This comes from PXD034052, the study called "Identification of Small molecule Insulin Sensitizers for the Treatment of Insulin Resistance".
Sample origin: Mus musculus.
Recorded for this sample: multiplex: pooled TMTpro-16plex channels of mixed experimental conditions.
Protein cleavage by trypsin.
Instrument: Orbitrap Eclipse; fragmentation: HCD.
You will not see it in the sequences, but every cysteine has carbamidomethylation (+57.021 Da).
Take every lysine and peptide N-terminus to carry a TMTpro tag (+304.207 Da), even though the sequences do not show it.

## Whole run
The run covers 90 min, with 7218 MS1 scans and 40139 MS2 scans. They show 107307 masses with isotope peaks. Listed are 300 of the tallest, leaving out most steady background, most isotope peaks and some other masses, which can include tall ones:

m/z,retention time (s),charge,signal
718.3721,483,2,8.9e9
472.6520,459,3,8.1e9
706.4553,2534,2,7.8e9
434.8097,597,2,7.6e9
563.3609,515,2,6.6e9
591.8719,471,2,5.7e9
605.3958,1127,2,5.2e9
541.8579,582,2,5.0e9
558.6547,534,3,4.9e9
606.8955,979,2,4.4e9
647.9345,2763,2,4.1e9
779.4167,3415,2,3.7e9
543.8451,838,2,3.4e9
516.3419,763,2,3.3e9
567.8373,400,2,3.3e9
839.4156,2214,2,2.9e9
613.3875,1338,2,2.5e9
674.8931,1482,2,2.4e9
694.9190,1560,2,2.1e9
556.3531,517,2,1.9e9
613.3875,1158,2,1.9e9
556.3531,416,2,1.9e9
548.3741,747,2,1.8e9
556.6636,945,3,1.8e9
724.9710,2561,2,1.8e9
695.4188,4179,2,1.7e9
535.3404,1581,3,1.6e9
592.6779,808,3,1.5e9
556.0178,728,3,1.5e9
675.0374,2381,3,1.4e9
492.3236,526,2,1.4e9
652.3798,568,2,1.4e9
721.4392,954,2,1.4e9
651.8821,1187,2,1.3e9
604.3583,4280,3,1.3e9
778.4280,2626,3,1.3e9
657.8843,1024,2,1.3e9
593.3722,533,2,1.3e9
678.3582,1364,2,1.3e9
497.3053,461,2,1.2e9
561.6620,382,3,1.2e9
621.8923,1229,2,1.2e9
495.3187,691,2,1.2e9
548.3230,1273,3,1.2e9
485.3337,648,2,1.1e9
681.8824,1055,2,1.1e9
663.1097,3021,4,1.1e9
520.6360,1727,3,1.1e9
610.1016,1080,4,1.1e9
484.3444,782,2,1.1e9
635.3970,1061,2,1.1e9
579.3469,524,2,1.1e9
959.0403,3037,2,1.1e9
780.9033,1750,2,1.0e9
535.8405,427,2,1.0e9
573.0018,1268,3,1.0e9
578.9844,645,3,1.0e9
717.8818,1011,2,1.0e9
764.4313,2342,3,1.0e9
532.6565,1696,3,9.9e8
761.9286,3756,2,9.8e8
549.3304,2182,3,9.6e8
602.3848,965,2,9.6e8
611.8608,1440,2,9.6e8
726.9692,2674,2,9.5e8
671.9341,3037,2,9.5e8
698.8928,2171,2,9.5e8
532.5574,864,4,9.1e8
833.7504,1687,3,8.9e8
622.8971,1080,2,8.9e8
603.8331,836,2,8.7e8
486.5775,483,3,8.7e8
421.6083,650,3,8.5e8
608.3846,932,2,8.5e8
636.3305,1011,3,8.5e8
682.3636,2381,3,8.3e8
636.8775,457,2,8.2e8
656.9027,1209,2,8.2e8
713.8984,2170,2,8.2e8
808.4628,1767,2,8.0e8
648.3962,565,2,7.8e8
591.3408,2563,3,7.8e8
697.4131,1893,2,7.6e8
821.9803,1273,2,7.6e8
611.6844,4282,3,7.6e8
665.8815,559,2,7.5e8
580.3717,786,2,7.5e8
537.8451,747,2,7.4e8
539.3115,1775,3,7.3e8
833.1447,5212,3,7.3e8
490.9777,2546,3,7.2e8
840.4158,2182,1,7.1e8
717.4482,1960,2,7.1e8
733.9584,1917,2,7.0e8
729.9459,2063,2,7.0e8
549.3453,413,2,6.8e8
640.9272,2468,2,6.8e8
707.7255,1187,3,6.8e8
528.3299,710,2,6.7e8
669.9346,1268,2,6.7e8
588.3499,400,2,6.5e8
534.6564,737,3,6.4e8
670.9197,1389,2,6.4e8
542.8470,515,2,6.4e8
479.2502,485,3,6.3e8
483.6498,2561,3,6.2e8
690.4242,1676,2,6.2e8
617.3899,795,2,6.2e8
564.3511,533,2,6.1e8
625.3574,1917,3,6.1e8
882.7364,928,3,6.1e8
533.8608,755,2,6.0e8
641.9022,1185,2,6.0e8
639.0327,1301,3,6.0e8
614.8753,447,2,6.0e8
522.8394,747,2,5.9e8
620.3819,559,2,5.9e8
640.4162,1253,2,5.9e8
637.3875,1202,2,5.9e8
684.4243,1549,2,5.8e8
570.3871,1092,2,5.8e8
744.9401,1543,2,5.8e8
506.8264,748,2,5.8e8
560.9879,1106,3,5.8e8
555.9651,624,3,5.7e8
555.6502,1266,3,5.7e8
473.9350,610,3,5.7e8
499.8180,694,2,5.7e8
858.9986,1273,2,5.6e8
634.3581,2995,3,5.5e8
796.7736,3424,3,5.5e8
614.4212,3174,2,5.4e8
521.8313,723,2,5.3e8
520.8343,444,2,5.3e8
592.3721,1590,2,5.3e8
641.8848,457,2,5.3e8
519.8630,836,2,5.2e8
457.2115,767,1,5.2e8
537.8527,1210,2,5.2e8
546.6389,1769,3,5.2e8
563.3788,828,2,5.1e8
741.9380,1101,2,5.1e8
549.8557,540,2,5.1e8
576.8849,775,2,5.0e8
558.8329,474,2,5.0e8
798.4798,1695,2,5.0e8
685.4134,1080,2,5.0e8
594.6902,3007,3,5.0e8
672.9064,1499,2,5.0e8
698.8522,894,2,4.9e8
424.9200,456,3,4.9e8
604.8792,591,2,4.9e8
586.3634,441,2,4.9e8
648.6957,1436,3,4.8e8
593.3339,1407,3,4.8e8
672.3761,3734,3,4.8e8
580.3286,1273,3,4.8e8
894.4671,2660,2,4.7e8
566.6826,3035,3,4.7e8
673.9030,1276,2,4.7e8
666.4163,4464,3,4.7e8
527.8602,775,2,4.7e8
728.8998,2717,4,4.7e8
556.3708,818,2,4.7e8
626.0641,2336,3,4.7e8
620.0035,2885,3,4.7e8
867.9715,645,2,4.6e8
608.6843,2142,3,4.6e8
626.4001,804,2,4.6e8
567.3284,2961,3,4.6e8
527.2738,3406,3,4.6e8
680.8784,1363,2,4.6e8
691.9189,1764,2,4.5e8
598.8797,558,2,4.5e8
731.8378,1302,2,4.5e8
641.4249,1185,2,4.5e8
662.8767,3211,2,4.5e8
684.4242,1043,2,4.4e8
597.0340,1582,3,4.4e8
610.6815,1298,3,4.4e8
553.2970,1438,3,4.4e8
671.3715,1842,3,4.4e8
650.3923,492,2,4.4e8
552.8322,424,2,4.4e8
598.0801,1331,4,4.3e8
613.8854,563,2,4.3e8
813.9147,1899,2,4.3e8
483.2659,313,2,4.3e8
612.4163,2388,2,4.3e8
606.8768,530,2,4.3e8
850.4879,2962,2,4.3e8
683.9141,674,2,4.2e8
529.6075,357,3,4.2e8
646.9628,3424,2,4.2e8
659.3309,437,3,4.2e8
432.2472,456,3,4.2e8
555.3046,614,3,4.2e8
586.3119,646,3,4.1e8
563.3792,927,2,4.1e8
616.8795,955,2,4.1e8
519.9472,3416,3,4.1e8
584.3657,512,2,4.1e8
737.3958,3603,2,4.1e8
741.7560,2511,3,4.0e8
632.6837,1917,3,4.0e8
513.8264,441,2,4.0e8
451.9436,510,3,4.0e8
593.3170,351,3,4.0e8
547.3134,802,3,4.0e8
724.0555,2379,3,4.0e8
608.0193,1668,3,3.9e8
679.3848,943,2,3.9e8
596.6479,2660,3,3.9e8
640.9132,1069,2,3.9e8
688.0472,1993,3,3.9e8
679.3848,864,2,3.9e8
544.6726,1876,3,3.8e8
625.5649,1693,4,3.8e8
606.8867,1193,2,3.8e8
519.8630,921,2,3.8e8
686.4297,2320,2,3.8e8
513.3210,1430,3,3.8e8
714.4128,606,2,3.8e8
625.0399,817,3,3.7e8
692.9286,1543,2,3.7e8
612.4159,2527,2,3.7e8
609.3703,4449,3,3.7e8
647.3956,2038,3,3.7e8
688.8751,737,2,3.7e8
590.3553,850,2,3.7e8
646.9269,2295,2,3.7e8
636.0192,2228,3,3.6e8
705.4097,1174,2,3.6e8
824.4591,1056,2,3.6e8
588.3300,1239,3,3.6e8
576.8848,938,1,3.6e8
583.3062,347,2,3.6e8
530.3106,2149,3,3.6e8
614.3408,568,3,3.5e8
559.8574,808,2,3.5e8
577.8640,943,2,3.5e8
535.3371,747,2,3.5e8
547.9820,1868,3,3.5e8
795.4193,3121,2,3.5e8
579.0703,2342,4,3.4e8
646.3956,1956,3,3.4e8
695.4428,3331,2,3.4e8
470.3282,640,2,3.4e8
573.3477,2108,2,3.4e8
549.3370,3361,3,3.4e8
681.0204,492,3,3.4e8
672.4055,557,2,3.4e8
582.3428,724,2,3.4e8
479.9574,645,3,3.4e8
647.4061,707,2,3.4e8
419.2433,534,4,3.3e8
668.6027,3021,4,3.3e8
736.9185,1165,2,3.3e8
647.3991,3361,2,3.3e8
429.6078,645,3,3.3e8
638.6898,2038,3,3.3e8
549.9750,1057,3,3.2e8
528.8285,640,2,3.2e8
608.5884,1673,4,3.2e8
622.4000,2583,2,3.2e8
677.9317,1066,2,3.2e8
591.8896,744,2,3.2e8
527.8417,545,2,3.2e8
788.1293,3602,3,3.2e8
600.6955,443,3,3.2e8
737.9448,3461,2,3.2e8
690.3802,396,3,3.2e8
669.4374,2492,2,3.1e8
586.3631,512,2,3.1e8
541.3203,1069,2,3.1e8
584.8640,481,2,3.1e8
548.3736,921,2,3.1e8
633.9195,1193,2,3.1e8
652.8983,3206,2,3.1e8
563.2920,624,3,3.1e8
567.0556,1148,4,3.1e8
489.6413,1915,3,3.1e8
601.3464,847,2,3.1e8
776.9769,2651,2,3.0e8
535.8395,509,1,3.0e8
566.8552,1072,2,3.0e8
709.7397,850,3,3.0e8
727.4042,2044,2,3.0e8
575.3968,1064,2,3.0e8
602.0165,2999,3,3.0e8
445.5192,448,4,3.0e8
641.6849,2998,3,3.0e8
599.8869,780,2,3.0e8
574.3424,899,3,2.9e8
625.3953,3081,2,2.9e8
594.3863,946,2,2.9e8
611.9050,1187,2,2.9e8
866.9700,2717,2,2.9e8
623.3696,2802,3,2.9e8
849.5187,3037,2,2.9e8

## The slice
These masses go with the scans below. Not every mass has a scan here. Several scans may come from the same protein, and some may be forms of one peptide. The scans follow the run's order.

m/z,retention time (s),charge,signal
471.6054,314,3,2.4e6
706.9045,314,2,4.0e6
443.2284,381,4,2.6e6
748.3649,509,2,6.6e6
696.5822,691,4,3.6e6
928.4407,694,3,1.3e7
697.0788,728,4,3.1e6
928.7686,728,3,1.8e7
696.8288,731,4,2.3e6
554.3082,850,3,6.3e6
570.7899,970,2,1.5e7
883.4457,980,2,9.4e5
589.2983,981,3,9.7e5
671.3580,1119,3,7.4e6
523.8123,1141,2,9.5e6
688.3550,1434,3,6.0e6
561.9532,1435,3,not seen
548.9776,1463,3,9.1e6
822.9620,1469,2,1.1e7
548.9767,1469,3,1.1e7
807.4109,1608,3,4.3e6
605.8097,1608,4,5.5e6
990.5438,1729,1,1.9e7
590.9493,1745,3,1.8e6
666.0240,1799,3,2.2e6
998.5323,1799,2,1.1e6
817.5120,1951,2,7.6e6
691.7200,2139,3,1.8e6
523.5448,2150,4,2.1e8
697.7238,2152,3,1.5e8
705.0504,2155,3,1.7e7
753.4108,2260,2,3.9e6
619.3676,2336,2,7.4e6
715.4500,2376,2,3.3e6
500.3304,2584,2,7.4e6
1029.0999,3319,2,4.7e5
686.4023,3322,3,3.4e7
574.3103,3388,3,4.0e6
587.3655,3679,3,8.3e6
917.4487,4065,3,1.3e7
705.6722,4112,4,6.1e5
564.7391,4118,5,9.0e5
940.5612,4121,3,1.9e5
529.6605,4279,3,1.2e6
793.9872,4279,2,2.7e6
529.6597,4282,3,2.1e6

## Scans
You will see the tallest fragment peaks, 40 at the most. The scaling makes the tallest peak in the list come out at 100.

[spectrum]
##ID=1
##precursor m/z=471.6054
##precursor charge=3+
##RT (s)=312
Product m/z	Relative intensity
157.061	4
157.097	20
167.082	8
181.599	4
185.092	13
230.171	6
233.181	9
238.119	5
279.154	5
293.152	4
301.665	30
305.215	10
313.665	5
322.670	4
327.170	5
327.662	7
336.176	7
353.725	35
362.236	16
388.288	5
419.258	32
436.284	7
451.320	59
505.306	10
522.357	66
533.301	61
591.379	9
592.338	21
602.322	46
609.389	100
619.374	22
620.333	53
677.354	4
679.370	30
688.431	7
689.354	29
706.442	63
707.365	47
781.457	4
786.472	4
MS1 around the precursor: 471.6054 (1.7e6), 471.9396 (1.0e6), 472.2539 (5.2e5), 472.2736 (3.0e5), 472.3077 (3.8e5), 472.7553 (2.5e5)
Candidate sequences:
- GGNSSPSAK - 99%
Assignments:
157.097,int SP-CO
167.082,int SP-H2O
185.092,int SP
305.215,whole tag
353.725,y4(2+)
362.236,b1
419.258,b2
451.320,y1
505.306,a3
522.357,y2
533.301,b3
591.379,y3-H2O
592.338,a4
602.322,b4-H2O
609.389,y3
620.333,b4
679.370,a5
688.431,y4-H2O
689.354,b5-H2O
706.442,y4
707.365,b5

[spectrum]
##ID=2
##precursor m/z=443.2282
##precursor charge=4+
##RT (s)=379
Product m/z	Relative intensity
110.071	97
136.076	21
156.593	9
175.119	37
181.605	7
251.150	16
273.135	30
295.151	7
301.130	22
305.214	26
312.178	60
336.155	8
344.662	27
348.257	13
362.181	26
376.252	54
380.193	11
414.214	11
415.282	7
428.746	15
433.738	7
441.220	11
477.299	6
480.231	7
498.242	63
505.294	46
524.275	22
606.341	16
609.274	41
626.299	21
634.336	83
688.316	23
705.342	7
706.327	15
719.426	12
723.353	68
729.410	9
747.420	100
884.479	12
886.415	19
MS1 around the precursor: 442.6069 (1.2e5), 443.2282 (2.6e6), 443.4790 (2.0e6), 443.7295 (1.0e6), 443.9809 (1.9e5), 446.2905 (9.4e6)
Candidate sequences:
- AEELHYPQGEHR - 99%
Assignments:
110.071,H immonium
136.076,Y immonium
156.593,y2(2+)
175.119,y1
251.150,int LH
273.135,int HY-CO
295.151,y2-NH3
301.130,int HY
305.214,whole tag
312.178,y2
348.257,a1
362.181,y6(2+)
376.252,b1
380.193,int ELH
414.214,int LHY
433.738,b5-H2O(2+)
441.220,y3
477.299,a2
480.231,y4-H2O
498.242,y4
505.294,b2
524.275,b6(2+)
606.341,a3
609.274,y5-NH3
626.299,y5
634.336,b3
705.342,y6-H2O
706.327,y6-NH3
719.426,a4
723.353,y6
729.410,b4-H2O
747.420,b4
884.479,b5
886.415,y7

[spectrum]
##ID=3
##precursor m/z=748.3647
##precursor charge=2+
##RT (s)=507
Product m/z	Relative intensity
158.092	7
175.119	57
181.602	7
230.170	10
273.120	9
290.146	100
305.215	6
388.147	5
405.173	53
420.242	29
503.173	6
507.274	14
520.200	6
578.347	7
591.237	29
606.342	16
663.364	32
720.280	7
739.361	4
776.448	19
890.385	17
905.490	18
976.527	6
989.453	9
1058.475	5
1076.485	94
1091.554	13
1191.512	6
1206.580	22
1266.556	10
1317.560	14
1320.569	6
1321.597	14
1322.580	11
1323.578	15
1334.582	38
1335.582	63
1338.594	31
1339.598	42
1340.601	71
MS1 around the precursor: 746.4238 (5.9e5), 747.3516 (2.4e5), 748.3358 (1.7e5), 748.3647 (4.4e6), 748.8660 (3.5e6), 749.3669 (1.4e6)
Candidate sequences:
- DSVGIEADDDR - 99%
Assignments:
158.092,y1-NH3
175.119,y1
273.120,y2-NH3
290.146,y2
305.215,whole tag
388.147,y3-NH3
405.173,y3
420.242,b1
503.173,y4-NH3
507.274,b2
520.200,y4
578.347,a3
591.237,y5
606.342,b3
663.364,b4
720.280,y6
739.361,parent-H2O(2+)
776.448,b5
890.385,y8
905.490,b6
976.527,b7
989.453,y9
1058.475,y10-H2O
1076.485,y10
1091.554,b8
1206.580,b9
1321.597,b10

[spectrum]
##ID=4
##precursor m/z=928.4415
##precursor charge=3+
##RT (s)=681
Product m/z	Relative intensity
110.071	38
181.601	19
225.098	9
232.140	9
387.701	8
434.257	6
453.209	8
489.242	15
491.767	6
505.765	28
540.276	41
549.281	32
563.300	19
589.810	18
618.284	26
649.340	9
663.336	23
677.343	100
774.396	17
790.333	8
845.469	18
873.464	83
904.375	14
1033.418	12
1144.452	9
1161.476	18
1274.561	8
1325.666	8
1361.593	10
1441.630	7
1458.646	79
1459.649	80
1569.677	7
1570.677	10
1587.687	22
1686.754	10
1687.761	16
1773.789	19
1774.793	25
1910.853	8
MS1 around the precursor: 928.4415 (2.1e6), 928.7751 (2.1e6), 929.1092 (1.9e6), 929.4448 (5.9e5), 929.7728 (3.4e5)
Candidate sequences:
- EENPVHSVEPSIQENGDEAGEGR - 99%
Assignments:
110.071,H immonium
225.098,int HS
232.140,y2
434.257,b1
453.209,int HSVE
489.242,y5
505.765,b6(2+)
540.276,b7-H2O(2+)
549.281,b7(2+)
563.300,b2
589.810,b8-H2O(2+)
618.284,y6
663.336,b9(2+)
677.343,b3
774.396,b4
790.333,y8
845.469,a5
873.464,b5
904.375,y9
1033.418,y10
1144.452,y11-NH3
1161.476,y11
1274.561,y12
1325.666,b9
1361.593,y13
1441.630,y14-NH3
1458.646,y14
1459.649,y14 iso1
1569.677,y15-H2O
1570.677,y15-H2O iso1
1587.687,y15
1686.754,y16
1687.761,y16 iso1
1773.789,y17
1774.793,y17 iso1
1910.853,y18

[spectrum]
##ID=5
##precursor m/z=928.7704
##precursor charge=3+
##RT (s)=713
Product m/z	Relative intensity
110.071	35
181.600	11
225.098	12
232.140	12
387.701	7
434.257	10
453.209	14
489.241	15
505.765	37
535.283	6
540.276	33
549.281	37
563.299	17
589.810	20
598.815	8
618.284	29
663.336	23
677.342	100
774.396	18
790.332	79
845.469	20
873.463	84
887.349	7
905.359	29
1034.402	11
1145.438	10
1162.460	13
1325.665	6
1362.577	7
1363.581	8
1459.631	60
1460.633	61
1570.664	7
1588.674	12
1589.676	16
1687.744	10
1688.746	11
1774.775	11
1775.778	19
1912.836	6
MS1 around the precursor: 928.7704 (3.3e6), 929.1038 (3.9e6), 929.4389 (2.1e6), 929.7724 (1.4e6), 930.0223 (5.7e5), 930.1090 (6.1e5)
Compared with scan 4, this peptide measures about 0.99 Da heavier. Shared peaks include scan 4's b6(2+), b7(2+), b9, b9(2+), y2, y5, y6 and y8. Moved by the same mass: that scan's y9 to 905.359, y10 to 1034.402, y11 to 1162.460, y13 to 1362.577, y14 to 1459.631.
Candidate sequences:
- EENPVHSVEPSIQEN(+0.98)GDEAGEGR - 99%
Assignments:
110.071,H immonium
225.098,int HS
232.140,y2
434.257,b1
453.209,int HSVE
489.241,y5
505.765,b6(2+)
540.276,b7-H2O(2+)
549.281,b7(2+)
563.299,b2
589.810,b8-H2O(2+)
598.815,b8(2+)
618.284,y6
663.336,b9(2+)
677.342,b3
774.396,b4
790.332,y8
845.469,a5
873.463,b5
887.349,y9-H2O
905.359,y9
1034.402,y10
1145.438,y11-NH3
1162.460,y11
1325.665,b9
1362.577,y13
1363.581,y13 iso1
1459.631,y14
1460.633,y14 iso1
1570.664,y15-H2O
1588.674,y15
1589.676,y15 iso1
1687.744,y16
1688.746,y16 iso1
1774.775,y17
1775.778,y17 iso1

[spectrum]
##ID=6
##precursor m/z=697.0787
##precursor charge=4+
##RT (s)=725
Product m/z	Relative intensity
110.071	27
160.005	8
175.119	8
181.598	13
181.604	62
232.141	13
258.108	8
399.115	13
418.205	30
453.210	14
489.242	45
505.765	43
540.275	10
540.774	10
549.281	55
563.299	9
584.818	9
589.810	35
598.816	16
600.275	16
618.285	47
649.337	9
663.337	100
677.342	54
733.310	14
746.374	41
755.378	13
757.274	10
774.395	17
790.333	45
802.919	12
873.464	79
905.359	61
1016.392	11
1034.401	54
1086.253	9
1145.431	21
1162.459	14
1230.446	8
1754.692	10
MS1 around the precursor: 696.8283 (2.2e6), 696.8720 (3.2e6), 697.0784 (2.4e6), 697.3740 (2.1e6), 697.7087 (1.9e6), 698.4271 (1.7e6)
Candidate sequences:
- EENPVHSVEPSIQEN(+0.98)GDEAGEGR at M+1 - 90%
Assignments:
110.071,H immonium
175.119,y1
232.141,y2
258.108,int QE
418.205,y4
453.210,int HSVE
489.242,y5
505.765,b6(2+)
540.275,b7-H2O(2+)
540.774,b7-H2O(2+) iso1
549.281,b7(2+)
563.299,b2
589.810,b8-H2O(2+)
598.816,b8(2+)
600.275,y6-H2O
618.285,y6
663.337,b9(2+)
677.342,b3
733.310,y7
746.374,b11-H2O(2+)
755.378,b11(2+)
774.395,b4
790.333,y8
802.919,b12-H2O(2+)
873.464,b5
905.359,y9
1016.392,y10-H2O
1034.401,y10
1145.431,y11-NH3
1162.459,y11

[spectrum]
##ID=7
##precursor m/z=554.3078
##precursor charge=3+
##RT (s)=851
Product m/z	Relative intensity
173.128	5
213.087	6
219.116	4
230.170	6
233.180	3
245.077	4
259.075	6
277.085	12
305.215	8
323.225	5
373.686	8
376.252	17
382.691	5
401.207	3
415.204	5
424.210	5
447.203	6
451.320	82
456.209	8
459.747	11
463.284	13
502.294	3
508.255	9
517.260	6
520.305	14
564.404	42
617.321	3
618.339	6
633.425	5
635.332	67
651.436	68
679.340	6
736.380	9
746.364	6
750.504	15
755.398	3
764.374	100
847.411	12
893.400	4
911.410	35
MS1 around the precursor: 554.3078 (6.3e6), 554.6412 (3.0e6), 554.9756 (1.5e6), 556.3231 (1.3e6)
Candidate sequences:
- ASGDEM(+15.99)VSLK - 99%
Assignments:
245.077,int DE
259.075,int EM(+15.99)-H2O
277.085,int EM(+15.99)
305.215,whole tag
376.252,b1
451.320,y1
463.284,b2
502.294,b3-H2O
520.305,b3
564.404,y2
617.321,b4-H2O
633.425,y3-H2O
635.332,b4
651.436,y3
736.380,a5
746.364,b5-H2O
750.504,y4
764.374,b5
847.411,b6-CH4SO
893.400,b6-H2O
911.410,b6

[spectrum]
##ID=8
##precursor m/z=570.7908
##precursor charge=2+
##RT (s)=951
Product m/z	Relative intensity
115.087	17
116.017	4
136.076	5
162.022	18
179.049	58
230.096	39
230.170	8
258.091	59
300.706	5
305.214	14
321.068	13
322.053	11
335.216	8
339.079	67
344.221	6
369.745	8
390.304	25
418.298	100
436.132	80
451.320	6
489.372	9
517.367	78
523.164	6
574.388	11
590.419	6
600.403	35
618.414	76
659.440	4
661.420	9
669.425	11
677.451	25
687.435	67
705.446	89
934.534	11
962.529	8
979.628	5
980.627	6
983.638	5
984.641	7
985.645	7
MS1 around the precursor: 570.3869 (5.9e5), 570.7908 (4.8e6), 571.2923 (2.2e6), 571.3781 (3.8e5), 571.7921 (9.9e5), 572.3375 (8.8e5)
Candidate sequences:
- LVTSPCC - 99%
Assignments:
179.049,y1
230.096,int PC-CO
258.091,int PC
305.214,whole tag
321.068,y2-H2O
339.079,y2
390.304,a1
418.298,b1
436.132,y3
489.372,a2
517.367,b2
523.164,y4
590.419,a3
600.403,b3-H2O
618.414,b3
677.451,a4
687.435,b4-H2O
705.446,b4
934.534,a6
962.529,b6

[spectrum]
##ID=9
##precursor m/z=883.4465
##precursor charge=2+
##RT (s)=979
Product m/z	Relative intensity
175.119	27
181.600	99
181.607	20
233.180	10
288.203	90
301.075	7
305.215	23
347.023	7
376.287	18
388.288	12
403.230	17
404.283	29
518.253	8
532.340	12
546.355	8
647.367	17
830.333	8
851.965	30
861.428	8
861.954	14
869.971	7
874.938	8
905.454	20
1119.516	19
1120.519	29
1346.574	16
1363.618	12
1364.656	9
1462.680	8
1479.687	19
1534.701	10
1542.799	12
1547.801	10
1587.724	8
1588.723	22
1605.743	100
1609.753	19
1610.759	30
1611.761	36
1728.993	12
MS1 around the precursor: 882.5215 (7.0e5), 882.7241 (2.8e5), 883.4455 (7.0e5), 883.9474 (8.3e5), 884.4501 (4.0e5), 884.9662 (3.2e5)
Candidate sequences:
- VQDEEITEDDLR - 99%
Assignments:
175.119,y1
288.203,y2
305.215,whole tag
376.287,a1
403.230,y3
404.283,b1
518.253,y4
532.340,b2
647.367,b3
861.428,y7
905.454,b5
1119.516,y9

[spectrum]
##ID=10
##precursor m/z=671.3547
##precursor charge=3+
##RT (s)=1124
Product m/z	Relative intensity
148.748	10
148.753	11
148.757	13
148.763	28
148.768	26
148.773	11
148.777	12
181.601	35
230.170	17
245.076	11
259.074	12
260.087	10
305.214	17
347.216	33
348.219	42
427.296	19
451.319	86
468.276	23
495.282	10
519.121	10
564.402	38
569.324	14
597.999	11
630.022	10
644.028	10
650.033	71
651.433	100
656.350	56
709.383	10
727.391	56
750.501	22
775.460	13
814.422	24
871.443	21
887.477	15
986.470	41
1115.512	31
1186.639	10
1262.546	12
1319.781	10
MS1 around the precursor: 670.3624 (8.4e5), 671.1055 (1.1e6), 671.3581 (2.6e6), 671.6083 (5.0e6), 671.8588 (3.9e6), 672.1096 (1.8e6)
Against scan 7, this peptide measures about 351.14 Da heavier. Shared peaks include scan 7's y1, y2, y3 and y4. Moved by the same mass: that scan's b1 to 727.391 (b4 here), b2 to 814.422 (b5 here), b3 to 871.443 (b6 here), b4 to 986.470 (b7 here), b5 to 1115.512 (b8 here).
Candidate sequences:
- YTSASGDEM(+15.99)VSLK - 99%
Assignments:
245.076,int DE
260.087,int SGD
305.214,whole tag
451.319,y1
468.276,b1
564.402,y2
569.324,b2
651.433,y3
656.350,b3
709.383,b4-H2O
727.391,b4
750.501,y4
814.422,b5
871.443,b6
986.470,b7
1115.512,b8
1262.546,b9

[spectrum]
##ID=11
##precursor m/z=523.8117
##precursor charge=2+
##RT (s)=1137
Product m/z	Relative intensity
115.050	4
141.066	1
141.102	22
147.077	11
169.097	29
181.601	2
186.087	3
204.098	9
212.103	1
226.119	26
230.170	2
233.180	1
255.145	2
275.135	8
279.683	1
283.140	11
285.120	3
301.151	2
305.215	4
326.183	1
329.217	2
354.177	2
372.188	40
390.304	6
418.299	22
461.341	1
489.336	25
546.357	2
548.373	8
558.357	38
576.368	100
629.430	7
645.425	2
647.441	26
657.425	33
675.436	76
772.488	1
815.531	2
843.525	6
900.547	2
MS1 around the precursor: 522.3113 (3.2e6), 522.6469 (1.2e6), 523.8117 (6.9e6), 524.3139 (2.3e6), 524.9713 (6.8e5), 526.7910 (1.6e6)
Candidate sequences:
- LASVPAGGA - 99%
Assignments:
115.050,int GG
141.102,int PA-CO
147.077,y2
169.097,int PA
186.087,y3-H2O
204.098,y3
226.119,int PAG
275.135,y4
283.140,int PAGG
305.215,whole tag
372.188,y5
390.304,a1
418.299,b1
461.341,a2
489.336,b2
548.373,a3
558.357,b3-H2O
576.368,b3
647.441,a4
657.425,b4-H2O
675.436,b4
772.488,b5
815.531,a6
843.525,b6
900.547,b7

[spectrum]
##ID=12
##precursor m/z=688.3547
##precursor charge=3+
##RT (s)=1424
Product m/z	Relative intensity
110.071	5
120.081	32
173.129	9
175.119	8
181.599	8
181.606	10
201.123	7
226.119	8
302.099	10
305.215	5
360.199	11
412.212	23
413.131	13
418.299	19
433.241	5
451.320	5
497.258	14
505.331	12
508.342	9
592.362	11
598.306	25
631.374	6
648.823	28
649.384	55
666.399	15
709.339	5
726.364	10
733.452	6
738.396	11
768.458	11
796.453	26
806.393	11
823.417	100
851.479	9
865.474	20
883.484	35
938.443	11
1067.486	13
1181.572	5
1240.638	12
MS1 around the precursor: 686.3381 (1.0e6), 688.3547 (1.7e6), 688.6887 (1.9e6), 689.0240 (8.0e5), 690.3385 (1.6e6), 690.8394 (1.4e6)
Candidate sequences:
- LSSGFSLEDPQTHANR - 99%
Assignments:
110.071,H immonium
120.081,F immonium
173.129,int SL-CO
175.119,y1
201.123,int SL
226.119,int PQ
305.215,whole tag
360.199,y3
412.212,y7(2+)
418.299,b1
497.258,y4
505.331,b2
592.362,b3
598.306,y5
631.374,b4-H2O
649.384,b4
709.339,y6-NH3
726.364,y6
768.458,a5
796.453,b5
806.393,y7-NH3
823.417,y7
865.474,b6-H2O
883.484,b6
938.443,y8
1067.486,y9
1240.638,b9

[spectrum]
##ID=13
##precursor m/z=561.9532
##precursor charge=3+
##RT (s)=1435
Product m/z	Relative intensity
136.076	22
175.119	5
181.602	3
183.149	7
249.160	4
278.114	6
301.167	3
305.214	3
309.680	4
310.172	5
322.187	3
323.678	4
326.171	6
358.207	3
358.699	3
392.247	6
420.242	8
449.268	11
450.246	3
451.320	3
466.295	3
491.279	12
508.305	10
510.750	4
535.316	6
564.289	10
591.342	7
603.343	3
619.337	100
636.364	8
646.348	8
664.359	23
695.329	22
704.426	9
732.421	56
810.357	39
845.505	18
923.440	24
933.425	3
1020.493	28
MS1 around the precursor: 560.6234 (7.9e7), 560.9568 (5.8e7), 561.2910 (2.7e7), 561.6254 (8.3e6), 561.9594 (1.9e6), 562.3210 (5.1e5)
Candidate sequences:
- SGNTPLDMNQFR - 99%
Assignments:
175.119,y1
305.214,whole tag
322.187,y2
326.171,int PLD
392.247,b1
449.268,b2
450.246,y3
510.750,y8(2+)
535.316,a3
564.289,y4
636.364,a4
646.348,b4-H2O
664.359,b4
695.329,y5
810.357,y6
923.440,y7
1020.493,y8

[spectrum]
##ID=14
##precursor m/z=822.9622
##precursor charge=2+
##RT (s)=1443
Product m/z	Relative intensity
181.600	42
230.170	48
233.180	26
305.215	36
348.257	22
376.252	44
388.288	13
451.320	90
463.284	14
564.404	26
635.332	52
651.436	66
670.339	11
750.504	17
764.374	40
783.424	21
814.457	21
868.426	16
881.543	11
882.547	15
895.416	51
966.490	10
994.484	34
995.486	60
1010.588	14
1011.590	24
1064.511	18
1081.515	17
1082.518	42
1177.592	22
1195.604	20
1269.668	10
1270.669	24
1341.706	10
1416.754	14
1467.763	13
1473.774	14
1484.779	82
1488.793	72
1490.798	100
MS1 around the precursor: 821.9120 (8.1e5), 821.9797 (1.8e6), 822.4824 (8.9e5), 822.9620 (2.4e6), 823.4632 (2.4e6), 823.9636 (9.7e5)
Relative to scan 7, this peptide measures about 15.99 Da lighter. The peaks in common include that scan's b1, b2, b4, b5, y1, y2, y3 and y4. Shifted by that mass: scan 7's b6 to 895.416.
Candidate sequences:
- ASGDEMVSLK - 99%
Assignments:
305.215,whole tag
348.257,a1
376.252,b1
451.320,y1
463.284,b2
564.404,y2
635.332,b4
651.436,y3
750.504,y4
764.374,b5
881.543,y5
895.416,b6
966.490,a7
994.484,b7
1010.588,y6
1081.515,b8
1269.668,y9

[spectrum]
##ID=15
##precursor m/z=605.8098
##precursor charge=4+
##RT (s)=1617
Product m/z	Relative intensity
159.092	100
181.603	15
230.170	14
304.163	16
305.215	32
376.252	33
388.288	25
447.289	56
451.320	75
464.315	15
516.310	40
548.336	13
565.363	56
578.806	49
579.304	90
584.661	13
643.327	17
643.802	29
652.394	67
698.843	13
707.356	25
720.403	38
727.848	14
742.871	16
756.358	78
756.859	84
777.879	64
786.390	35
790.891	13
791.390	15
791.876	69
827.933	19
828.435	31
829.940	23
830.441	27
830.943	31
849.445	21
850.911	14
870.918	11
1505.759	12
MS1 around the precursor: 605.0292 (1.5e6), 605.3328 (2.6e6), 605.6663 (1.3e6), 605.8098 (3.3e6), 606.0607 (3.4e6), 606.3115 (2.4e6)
Candidate sequences:
- AACLESAQEPAGAWSNK with a sodium ion in place of a proton (+21.982 Da); the site is not settled - 90%
Assignments:
159.092,W immonium
305.215,whole tag
376.252,b1
447.289,b2
451.320,y1
548.336,y2-NH3
565.363,y2
643.327,y9(2+)
652.394,y3
698.843,y10-NH3(2+)
707.356,y10(2+)
720.403,b4
742.871,y11(2+)
777.879,y12-NH3(2+)
786.390,y12(2+)
849.445,b5
850.911,y13(2+)

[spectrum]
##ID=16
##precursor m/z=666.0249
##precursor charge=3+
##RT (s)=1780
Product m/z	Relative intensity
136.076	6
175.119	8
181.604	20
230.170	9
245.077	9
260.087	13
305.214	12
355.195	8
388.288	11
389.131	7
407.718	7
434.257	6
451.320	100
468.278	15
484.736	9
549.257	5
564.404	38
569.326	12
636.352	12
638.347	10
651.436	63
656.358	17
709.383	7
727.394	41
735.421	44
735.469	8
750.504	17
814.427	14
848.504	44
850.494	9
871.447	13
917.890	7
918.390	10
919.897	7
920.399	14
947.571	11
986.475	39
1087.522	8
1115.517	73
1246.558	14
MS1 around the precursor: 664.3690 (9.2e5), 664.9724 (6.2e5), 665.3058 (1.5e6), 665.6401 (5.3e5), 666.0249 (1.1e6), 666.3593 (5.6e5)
Relative to scan 10, this peptide measures about 15.99 Da lighter. Shared peaks include that scan's b5, b6, b7, b8, y1, y2, y3 and y4. Moved by the same mass: that scan's b9 to 1246.558.
Candidate sequences:
- YTSASGDEMVSLK - 99%
Assignments:
136.076,Y immonium
245.077,int DE
260.087,int SGD
305.214,whole tag
389.131,int SGDE
451.320,y1
468.278,b1
564.404,y2
569.326,b2
638.347,b3-H2O
651.436,y3
656.358,b3
709.383,b4-H2O
727.394,b4
750.504,y4
814.427,b5
871.447,b6
986.475,b7
1087.522,a8
1115.517,b8
1246.558,b9

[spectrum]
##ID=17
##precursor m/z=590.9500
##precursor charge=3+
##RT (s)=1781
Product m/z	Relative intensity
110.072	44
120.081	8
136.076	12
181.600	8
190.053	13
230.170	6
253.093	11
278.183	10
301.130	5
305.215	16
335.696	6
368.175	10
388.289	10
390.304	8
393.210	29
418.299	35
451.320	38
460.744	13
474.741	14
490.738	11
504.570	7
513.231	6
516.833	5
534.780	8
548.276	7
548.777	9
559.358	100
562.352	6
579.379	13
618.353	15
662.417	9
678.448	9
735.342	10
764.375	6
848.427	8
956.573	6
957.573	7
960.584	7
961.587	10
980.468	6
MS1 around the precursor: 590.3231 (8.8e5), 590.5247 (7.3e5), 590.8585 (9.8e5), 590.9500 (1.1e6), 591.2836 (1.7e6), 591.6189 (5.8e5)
Candidate sequences:
- LHDDYFYHDEL - 99%
Assignments:
110.072,H immonium
120.081,F immonium
136.076,Y immonium
278.183,b2(2+)
305.215,whole tag
335.696,b3(2+)
390.304,a1
393.210,b4(2+)
418.299,b1
474.741,b5(2+)
513.231,y4
548.276,b6(2+)
548.777,b6(2+) iso1

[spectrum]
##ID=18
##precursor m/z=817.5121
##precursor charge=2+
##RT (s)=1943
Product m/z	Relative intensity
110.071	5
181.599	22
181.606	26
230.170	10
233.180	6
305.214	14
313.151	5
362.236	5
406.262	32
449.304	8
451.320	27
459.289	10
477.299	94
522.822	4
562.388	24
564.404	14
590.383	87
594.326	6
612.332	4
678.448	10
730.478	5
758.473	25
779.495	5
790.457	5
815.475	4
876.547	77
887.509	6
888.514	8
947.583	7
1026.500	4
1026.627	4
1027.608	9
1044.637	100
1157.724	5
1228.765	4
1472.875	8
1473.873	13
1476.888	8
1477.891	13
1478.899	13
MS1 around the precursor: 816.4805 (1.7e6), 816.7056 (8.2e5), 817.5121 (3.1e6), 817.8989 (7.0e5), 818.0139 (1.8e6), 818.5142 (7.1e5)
Candidate sequences:
- TAIPAQPLRHLL - 55%
- something else - 45%
Assignments:
110.071,H immonium
305.214,whole tag
406.262,b1
449.304,a2
459.289,b2-H2O
477.299,b2
522.822,y9(2+)
562.388,a3
590.383,b3
730.478,a5
758.473,b5
876.547,y7
947.583,y8
1027.608,y9-NH3
1044.637,y9
1157.724,y10
1228.765,y11

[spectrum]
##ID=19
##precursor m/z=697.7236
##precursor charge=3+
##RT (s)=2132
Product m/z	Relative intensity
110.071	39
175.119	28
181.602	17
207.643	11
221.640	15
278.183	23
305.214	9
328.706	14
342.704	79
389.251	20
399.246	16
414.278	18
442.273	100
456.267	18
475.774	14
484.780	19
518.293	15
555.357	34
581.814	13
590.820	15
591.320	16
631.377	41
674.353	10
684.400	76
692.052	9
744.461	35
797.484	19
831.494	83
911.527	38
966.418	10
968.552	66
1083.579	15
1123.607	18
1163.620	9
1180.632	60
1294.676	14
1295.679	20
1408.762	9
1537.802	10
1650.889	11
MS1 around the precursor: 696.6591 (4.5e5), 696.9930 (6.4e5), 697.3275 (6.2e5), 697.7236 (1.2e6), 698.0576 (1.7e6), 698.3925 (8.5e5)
Candidate sequences:
- HLEINPDHSIIETLR - 99%
Assignments:
110.071,H immonium
175.119,y1
221.640,b1(2+)
278.183,b2(2+)
305.214,whole tag
342.704,b3(2+)
389.251,y3
399.246,b4(2+)
414.278,a1
442.273,b1
456.267,b5(2+)
475.774,y8-H2O(2+)
484.780,y8(2+)
518.293,y4
555.357,b2
581.814,y10-H2O(2+)
590.820,y10(2+)
591.320,y10(2+) iso1
631.377,y5
674.353,b9(2+)
684.400,b3
692.052,parent-NH3(3+)
744.461,y6
797.484,b4
831.494,y7
911.527,b5
968.552,y8
1083.579,y9
1123.607,b7
1180.632,y10
1294.676,y11
1295.679,y11 iso1

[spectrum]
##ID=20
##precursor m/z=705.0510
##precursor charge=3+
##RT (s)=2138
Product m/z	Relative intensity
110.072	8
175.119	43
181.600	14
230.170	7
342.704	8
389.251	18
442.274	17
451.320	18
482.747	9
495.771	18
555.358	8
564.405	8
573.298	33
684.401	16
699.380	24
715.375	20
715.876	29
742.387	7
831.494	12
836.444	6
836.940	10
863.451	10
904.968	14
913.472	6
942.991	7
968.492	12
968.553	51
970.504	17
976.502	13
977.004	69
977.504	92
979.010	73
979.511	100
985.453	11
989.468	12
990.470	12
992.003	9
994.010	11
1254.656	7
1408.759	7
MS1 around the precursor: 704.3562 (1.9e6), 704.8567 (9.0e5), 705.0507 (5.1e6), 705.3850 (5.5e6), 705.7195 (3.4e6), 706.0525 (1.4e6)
Relative to scan 19, the neutral mass is about 21.98 Da heavier. Recurring here: that scan's b1, b2, b3, b3(2+), y1, y3, y7 and y8.
Candidate sequences:
- HLEINPDHSIIETLR with a sodium ion in place of a proton (+21.982 Da) (unlocalised) - 90%
Assignments:
110.072,H immonium
175.119,y1
342.704,b3(2+)
389.251,y3
442.274,b1
555.358,b2
573.298,b7(2+)
684.401,b3
699.380,parent-NH3(3+)
715.375,y12(2+)
715.876,y12(2+) iso1
831.494,y7
836.444,y14(2+)
836.940,y14(2+) iso1
904.968,b13-NH3(2+)
913.472,b13(2+)
968.553,y8

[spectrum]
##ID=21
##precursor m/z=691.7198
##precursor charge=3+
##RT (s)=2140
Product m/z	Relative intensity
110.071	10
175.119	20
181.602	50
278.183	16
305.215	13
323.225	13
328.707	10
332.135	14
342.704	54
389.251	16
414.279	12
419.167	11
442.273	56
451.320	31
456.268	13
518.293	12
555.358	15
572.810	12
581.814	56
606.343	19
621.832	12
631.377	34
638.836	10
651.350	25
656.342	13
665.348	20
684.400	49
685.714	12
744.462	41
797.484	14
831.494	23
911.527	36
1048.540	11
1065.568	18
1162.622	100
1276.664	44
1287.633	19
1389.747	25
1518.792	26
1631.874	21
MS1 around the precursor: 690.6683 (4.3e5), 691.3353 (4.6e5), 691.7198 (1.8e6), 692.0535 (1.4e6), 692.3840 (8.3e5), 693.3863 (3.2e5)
Compared with scan 19, the neutral mass is about 18.01 Da lighter. Recurring here: scan 19's b5, b5(2+), y1, y3, y4, y5, y6 and y7. Moved by the same mass, divided by the ion's charge: that scan's b9(2+) to 665.348, y9 to 1065.568, y10 to 1162.622, y10(2+) to 581.814, y11 to 1276.664.
Candidate sequences:
- HLEINPD(-18.01)HSIIETLR - 90%
Assignments:
110.071,H immonium
175.119,y1
278.183,b2(2+)
305.215,whole tag
332.135,int PD(-18.01)H
342.704,b3(2+)
389.251,y3
414.279,a1
419.167,int PD(-18.01)HS
442.273,b1
456.268,b5(2+)
518.293,y4
555.358,b2
572.810,y10-H2O(2+)
581.814,y10(2+)
621.832,b8(2+)
631.377,y5
638.836,y11(2+)
656.342,b9-H2O(2+)
665.348,b9(2+)
684.400,b3
685.714,parent-H2O(3+)
744.462,y6
797.484,b4
831.494,y7
911.527,b5
1048.540,y9-NH3
1065.568,y9
1162.622,y10
1276.664,y11
1389.747,y12
1518.792,y13
1631.874,y14

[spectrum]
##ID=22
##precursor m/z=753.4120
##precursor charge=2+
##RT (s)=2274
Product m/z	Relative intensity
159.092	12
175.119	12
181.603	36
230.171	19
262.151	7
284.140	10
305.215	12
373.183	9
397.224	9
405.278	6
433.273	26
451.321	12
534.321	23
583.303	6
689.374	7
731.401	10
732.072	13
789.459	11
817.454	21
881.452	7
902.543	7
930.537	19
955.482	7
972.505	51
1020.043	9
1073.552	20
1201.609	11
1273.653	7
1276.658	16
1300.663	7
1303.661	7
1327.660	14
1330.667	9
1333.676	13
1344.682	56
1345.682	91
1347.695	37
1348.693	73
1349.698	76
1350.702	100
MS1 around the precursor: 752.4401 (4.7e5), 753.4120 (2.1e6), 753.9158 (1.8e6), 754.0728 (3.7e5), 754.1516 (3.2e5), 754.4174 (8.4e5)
Candidate sequences:
- QTPWLWNTR - 99%
Assignments:
159.092,W immonium
175.119,y1
305.215,whole tag
373.183,y3-NH3
397.224,int PWL
405.278,a1
433.273,b1
534.321,b2
583.303,int PWLW
689.374,y5
789.459,a4
817.454,b4
902.543,a5
930.537,b5
955.482,y7-NH3
972.505,y7
1073.552,y8

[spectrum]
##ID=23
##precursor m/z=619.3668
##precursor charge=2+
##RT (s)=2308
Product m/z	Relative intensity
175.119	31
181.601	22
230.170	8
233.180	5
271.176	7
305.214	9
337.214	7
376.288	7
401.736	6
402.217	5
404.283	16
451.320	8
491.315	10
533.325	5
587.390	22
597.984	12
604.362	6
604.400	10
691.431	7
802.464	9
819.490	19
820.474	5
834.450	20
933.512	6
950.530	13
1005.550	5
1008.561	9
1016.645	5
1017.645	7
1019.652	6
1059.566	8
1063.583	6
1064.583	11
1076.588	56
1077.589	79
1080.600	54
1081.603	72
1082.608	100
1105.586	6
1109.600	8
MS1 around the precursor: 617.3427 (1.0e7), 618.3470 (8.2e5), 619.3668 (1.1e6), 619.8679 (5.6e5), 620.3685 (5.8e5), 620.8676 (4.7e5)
Candidate sequences:
- VSLSQMLR - 99%
Assignments:
175.119,y1
271.176,y2-NH3
305.214,whole tag
376.288,a1
402.217,y3-NH3
404.283,b1
491.315,b2
604.400,b3
691.431,b4
802.464,b5-NH3
819.490,b5
834.450,y7
933.512,b6-NH3
950.530,b6

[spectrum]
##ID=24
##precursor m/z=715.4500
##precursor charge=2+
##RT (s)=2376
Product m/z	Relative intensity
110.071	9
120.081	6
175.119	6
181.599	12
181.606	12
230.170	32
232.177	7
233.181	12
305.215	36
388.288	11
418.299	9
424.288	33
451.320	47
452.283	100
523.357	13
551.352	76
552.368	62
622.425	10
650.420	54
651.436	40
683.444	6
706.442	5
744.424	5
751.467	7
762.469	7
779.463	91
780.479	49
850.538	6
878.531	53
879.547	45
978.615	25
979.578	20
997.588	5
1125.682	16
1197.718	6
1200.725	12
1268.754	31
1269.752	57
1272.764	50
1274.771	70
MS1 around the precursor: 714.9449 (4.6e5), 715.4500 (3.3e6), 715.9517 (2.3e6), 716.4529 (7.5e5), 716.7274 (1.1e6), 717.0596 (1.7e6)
Candidate sequences:
- FVVEVTK - 99%
Assignments:
120.081,F immonium
305.215,whole tag
424.288,a1
451.320,y1
452.283,b1
523.357,a2
551.352,b2
552.368,y2
622.425,a3
650.420,b3
651.436,y3
706.442,parent-H2O(2+)
751.467,a4
762.469,y4-H2O
779.463,b4
780.479,y4
850.538,a5
878.531,b5
879.547,y5
978.615,y6
979.578,b6

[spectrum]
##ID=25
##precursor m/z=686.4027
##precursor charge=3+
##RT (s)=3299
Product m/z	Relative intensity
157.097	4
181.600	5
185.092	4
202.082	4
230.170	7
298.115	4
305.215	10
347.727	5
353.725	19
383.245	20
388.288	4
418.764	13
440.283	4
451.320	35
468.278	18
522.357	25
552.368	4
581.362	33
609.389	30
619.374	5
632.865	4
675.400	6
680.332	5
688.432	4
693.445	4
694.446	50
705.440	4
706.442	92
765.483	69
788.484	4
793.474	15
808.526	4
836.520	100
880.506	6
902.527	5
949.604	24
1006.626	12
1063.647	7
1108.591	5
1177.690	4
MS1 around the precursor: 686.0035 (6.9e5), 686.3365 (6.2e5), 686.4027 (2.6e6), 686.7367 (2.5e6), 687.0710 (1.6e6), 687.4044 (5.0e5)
Relative to scan 1, this peptide measures about 644.39 Da heavier. The peaks in common include scan 1's y1, y2, y3, y4 and y4(2+). Shifted by that mass: scan 1's b1 to 1006.626 (b7 here), b2 to 1063.647 (b8 here), b3 to 1177.690 (b9 here).
Candidate sequences:
- YLLAALGGNSSPSAK - 99%
Assignments:
157.097,int SP-CO
185.092,int SP
202.082,int NS
305.215,whole tag
353.725,y4(2+)
440.283,a1
451.320,y1
468.278,b1
522.357,y2
581.362,b2
609.389,y3
688.432,y4-H2O
694.446,b3
706.442,y4
765.483,b4
793.474,y5
808.526,a5
836.520,b5
880.506,y6
949.604,b6
1006.626,b7
1063.647,b8
1108.591,y9
1177.690,b9

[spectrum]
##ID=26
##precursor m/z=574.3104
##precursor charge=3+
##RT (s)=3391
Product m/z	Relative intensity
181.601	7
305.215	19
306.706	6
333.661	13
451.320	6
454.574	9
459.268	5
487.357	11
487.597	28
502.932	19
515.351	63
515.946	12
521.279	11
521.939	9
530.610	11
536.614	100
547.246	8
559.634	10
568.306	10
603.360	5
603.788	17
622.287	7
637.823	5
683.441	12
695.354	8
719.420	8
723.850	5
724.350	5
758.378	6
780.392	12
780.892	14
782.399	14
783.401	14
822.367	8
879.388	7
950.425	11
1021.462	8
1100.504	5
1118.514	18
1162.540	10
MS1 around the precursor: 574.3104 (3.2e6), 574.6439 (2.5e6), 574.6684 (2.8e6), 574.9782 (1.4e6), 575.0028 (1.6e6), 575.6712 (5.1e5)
Candidate sequences:
- LPPAQQDEIIDR and a sodium ion in place of a proton (+21.982 Da), position not fixed by the fragments - 30%
- something else - 70%
Assignments:
305.215,whole tag
487.357,a2
515.351,b2
568.306,parent-H2O(3+)
603.788,y10(2+)
683.441,b4
1021.462,y8-NH3

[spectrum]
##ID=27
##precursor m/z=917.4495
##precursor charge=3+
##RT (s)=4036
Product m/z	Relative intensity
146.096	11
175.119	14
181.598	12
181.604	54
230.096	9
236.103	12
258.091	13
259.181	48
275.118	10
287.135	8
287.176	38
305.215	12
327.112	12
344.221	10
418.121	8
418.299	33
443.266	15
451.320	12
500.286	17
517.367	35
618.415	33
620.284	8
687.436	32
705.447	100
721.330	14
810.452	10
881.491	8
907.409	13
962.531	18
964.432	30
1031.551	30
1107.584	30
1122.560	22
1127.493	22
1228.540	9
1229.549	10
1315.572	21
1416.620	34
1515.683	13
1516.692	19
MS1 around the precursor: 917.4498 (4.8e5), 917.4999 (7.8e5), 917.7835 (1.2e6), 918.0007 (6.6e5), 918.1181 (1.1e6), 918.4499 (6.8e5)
Against scan 8, this peptide measures about 1609.76 Da heavier. Shared peaks include that scan's b1, b2, b3, b4 and b6.
Candidate sequences:
- LVTSPCCIVTSTYGWTANMER - 99%
Assignments:
175.119,y1
230.096,int PC-CO
258.091,int PC
287.135,y2-NH3
305.215,whole tag
418.121,int PCC
418.299,b1
517.367,b2
618.415,b3
620.284,y5
687.436,b4-H2O
705.447,b4
721.330,y6
907.409,y7
962.531,b6
964.432,y8
1122.560,b7
1127.493,y9
1228.540,y10
1229.549,y10 iso1
1315.572,y11
1416.620,y12
1515.683,y13
1516.692,y13 iso1

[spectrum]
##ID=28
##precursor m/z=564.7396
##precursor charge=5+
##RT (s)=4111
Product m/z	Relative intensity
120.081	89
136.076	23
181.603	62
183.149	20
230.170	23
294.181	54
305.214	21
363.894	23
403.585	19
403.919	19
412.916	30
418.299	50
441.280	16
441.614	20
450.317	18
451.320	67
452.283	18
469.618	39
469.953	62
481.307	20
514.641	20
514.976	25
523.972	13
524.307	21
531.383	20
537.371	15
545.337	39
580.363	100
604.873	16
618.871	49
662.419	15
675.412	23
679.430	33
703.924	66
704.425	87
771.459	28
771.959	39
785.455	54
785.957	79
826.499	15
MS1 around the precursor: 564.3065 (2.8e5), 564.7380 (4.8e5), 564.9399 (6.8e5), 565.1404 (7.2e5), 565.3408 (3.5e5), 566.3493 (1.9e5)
Candidate sequences:
- KHSQFIGYPITLFVEK - 99%
Assignments:
120.081,F immonium
136.076,Y immonium
305.214,whole tag
363.894,b4(3+)
412.916,b5(3+)
451.320,y1
469.618,b7(3+)
469.953,b7(3+) iso1
481.307,b3(2+)
523.972,b8(3+)
524.307,b8(3+) iso1
545.337,b4(2+)
580.363,y2
618.871,b5(2+)
675.412,b6(2+)
679.430,y3
703.924,b7(2+)
704.425,b7(2+) iso1
785.455,b8(2+)
785.957,b8(2+) iso1
826.499,y4

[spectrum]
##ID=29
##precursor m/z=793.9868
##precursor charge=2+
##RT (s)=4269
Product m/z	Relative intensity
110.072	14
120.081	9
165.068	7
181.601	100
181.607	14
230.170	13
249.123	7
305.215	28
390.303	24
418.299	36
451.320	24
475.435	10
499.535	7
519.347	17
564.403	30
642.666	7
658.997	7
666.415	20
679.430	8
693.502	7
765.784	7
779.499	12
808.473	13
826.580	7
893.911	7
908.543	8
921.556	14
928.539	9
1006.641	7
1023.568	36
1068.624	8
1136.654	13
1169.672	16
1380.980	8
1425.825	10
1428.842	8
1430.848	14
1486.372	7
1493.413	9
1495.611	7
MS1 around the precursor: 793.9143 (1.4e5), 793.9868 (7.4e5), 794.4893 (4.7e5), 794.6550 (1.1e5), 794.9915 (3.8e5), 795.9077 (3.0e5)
Candidate sequences:
- ITFLEDLK - 99%
Assignments:
120.081,F immonium
249.123,int TF
305.215,whole tag
390.303,a1
418.299,b1
451.320,y1
519.347,b2
564.403,y2
666.415,b3
679.430,y3
779.499,b4
808.473,y4
908.543,b5
921.556,y5
1023.568,b6
1068.624,y6
1136.654,b7
1169.672,y7

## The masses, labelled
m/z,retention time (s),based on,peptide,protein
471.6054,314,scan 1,GGNSSPSAK,Rplp2
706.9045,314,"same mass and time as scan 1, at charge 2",GGNSSPSAK,Rplp2
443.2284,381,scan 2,AEELHYPQGEHR,Rcn2
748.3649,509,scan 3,DSVGIEADDDR,Rplp2
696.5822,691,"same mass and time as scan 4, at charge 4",EENPVHSVEPSIQENGDEAGEGR,Hdlbp
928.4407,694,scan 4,EENPVHSVEPSIQENGDEAGEGR,Hdlbp
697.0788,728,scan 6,EENPVHSVEPSIQEN(+0.98)GDEAGEGR at M+1,Hdlbp
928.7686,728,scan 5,EENPVHSVEPSIQEN(+0.98)GDEAGEGR,Hdlbp
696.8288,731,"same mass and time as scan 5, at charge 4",EENPVHSVEPSIQEN(+0.98)GDEAGEGR,Hdlbp
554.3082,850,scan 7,ASGDEM(+15.99)VSLK,Hsp90aa1
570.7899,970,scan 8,LVTSPCC,Hsp90aa1
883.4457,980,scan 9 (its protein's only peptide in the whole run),VQDEEITEDDLR,Stx7 (rests on one peptide)
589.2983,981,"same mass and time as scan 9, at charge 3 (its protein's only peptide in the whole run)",VQDEEITEDDLR,Stx7 (rests on one peptide)
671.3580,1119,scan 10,YTSASGDEM(+15.99)VSLK,Hsp90aa1
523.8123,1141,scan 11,LASVPAGGA,Rplp2
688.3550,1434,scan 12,LSSGFSLEDPQTHANR,Hsp90aa1
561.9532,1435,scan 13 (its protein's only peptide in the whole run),SGNTPLDMNQFR,Crot (rests on one peptide)
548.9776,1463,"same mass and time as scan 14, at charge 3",ASGDEMVSLK,Hsp90aa1
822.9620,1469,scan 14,ASGDEMVSLK,Hsp90aa1
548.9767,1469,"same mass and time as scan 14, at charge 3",ASGDEMVSLK,Hsp90aa1
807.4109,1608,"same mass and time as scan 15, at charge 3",AACLESAQEPAGAWSNK + a sodium ion in place of a proton (+21.982 Da) (site open),Hdlbp
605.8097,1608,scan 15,AACLESAQEPAGAWSNK + a sodium ion in place of a proton (+21.982 Da) (site open),Hdlbp
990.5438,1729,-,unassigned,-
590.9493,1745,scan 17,LHDDYFYHDEL,Rcn2
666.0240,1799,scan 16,YTSASGDEMVSLK,Hsp90aa1
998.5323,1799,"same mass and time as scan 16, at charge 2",YTSASGDEMVSLK,Hsp90aa1
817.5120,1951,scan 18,TAIPAQPLRHLL (uncertain),"C1qbp, if the peptide is right"
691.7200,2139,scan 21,HLEINPD(-18.01)HSIIETLR,Hsp90aa1
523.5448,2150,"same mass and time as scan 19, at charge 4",HLEINPDHSIIETLR,Hsp90aa1
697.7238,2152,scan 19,HLEINPDHSIIETLR,Hsp90aa1
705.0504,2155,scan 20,"HLEINPDHSIIETLR and a sodium ion in place of a proton (+21.982 Da), position not fixed by the fragments",Hsp90aa1
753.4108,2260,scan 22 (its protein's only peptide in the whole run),QTPWLWNTR,Cers6 (rests on one peptide)
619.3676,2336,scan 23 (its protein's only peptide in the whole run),VSLSQMLR,Fam114a1 (rests on one peptide)
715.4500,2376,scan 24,FVVEVTK,C1qbp
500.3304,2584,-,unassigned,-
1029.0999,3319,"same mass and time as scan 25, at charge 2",YLLAALGGNSSPSAK,Rplp2
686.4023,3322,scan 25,YLLAALGGNSSPSAK,Rplp2
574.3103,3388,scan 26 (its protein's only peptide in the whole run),LPPAQQDEIIDR with a sodium ion in place of a proton (+21.982 Da); the site is not settled (only a guess),"Uncharacterized protein C1orf198 homolog (Q8C3W1), if the peptide is right (rests on one peptide)"
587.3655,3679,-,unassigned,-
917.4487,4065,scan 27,LVTSPCCIVTSTYGWTANMER,Hsp90aa1
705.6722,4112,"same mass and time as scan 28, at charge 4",KHSQFIGYPITLFVEK,Hsp90aa1
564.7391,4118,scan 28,KHSQFIGYPITLFVEK,Hsp90aa1
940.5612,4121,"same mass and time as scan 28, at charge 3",KHSQFIGYPITLFVEK,Hsp90aa1
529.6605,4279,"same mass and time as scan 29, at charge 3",ITFLEDLK,C1qbp
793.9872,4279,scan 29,ITFLEDLK,C1qbp
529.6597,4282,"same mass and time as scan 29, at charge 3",ITFLEDLK,C1qbp

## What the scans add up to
- Scans 1, 3, 11 and 25: 4 peptides of Large ribosomal subunit protein P2 (Rplp2, P99027). These scans cover residues 7-21, 28-38 and 62-70 of its 115 residues.
- Scans 2 and 17: 2 peptides of Reticulocalbin-2 (Rcn2, Q8BP92). These scans cover residues 28-39 and 310-320 of its 320 residues.
- Scans 4, 5, 6 and 15: 2 peptides of Vigilin (Hdlbp, Q8VDJ3). These scans cover residues 51-67 and 913-935 of its 1268 residues.
- Scans 7, 8, 10, 12, 14, 16, 19, 20, 21, 27 and 28: 7 peptides of Heat shock protein HSP 90-alpha (Hsp90aa1, P07901). These scans cover residues 209-224, 467-479, 593-613, 634-648 and 673-688 of its 733 residues.
- Scans 24 and 29: 2 peptides of Complement component 1 Q subcomponent-binding protein, mitochondrial (C1qbp, O35658). These scans cover residues 165-171 and 265-272 of its 278 residues. Scan 18 may belong here too.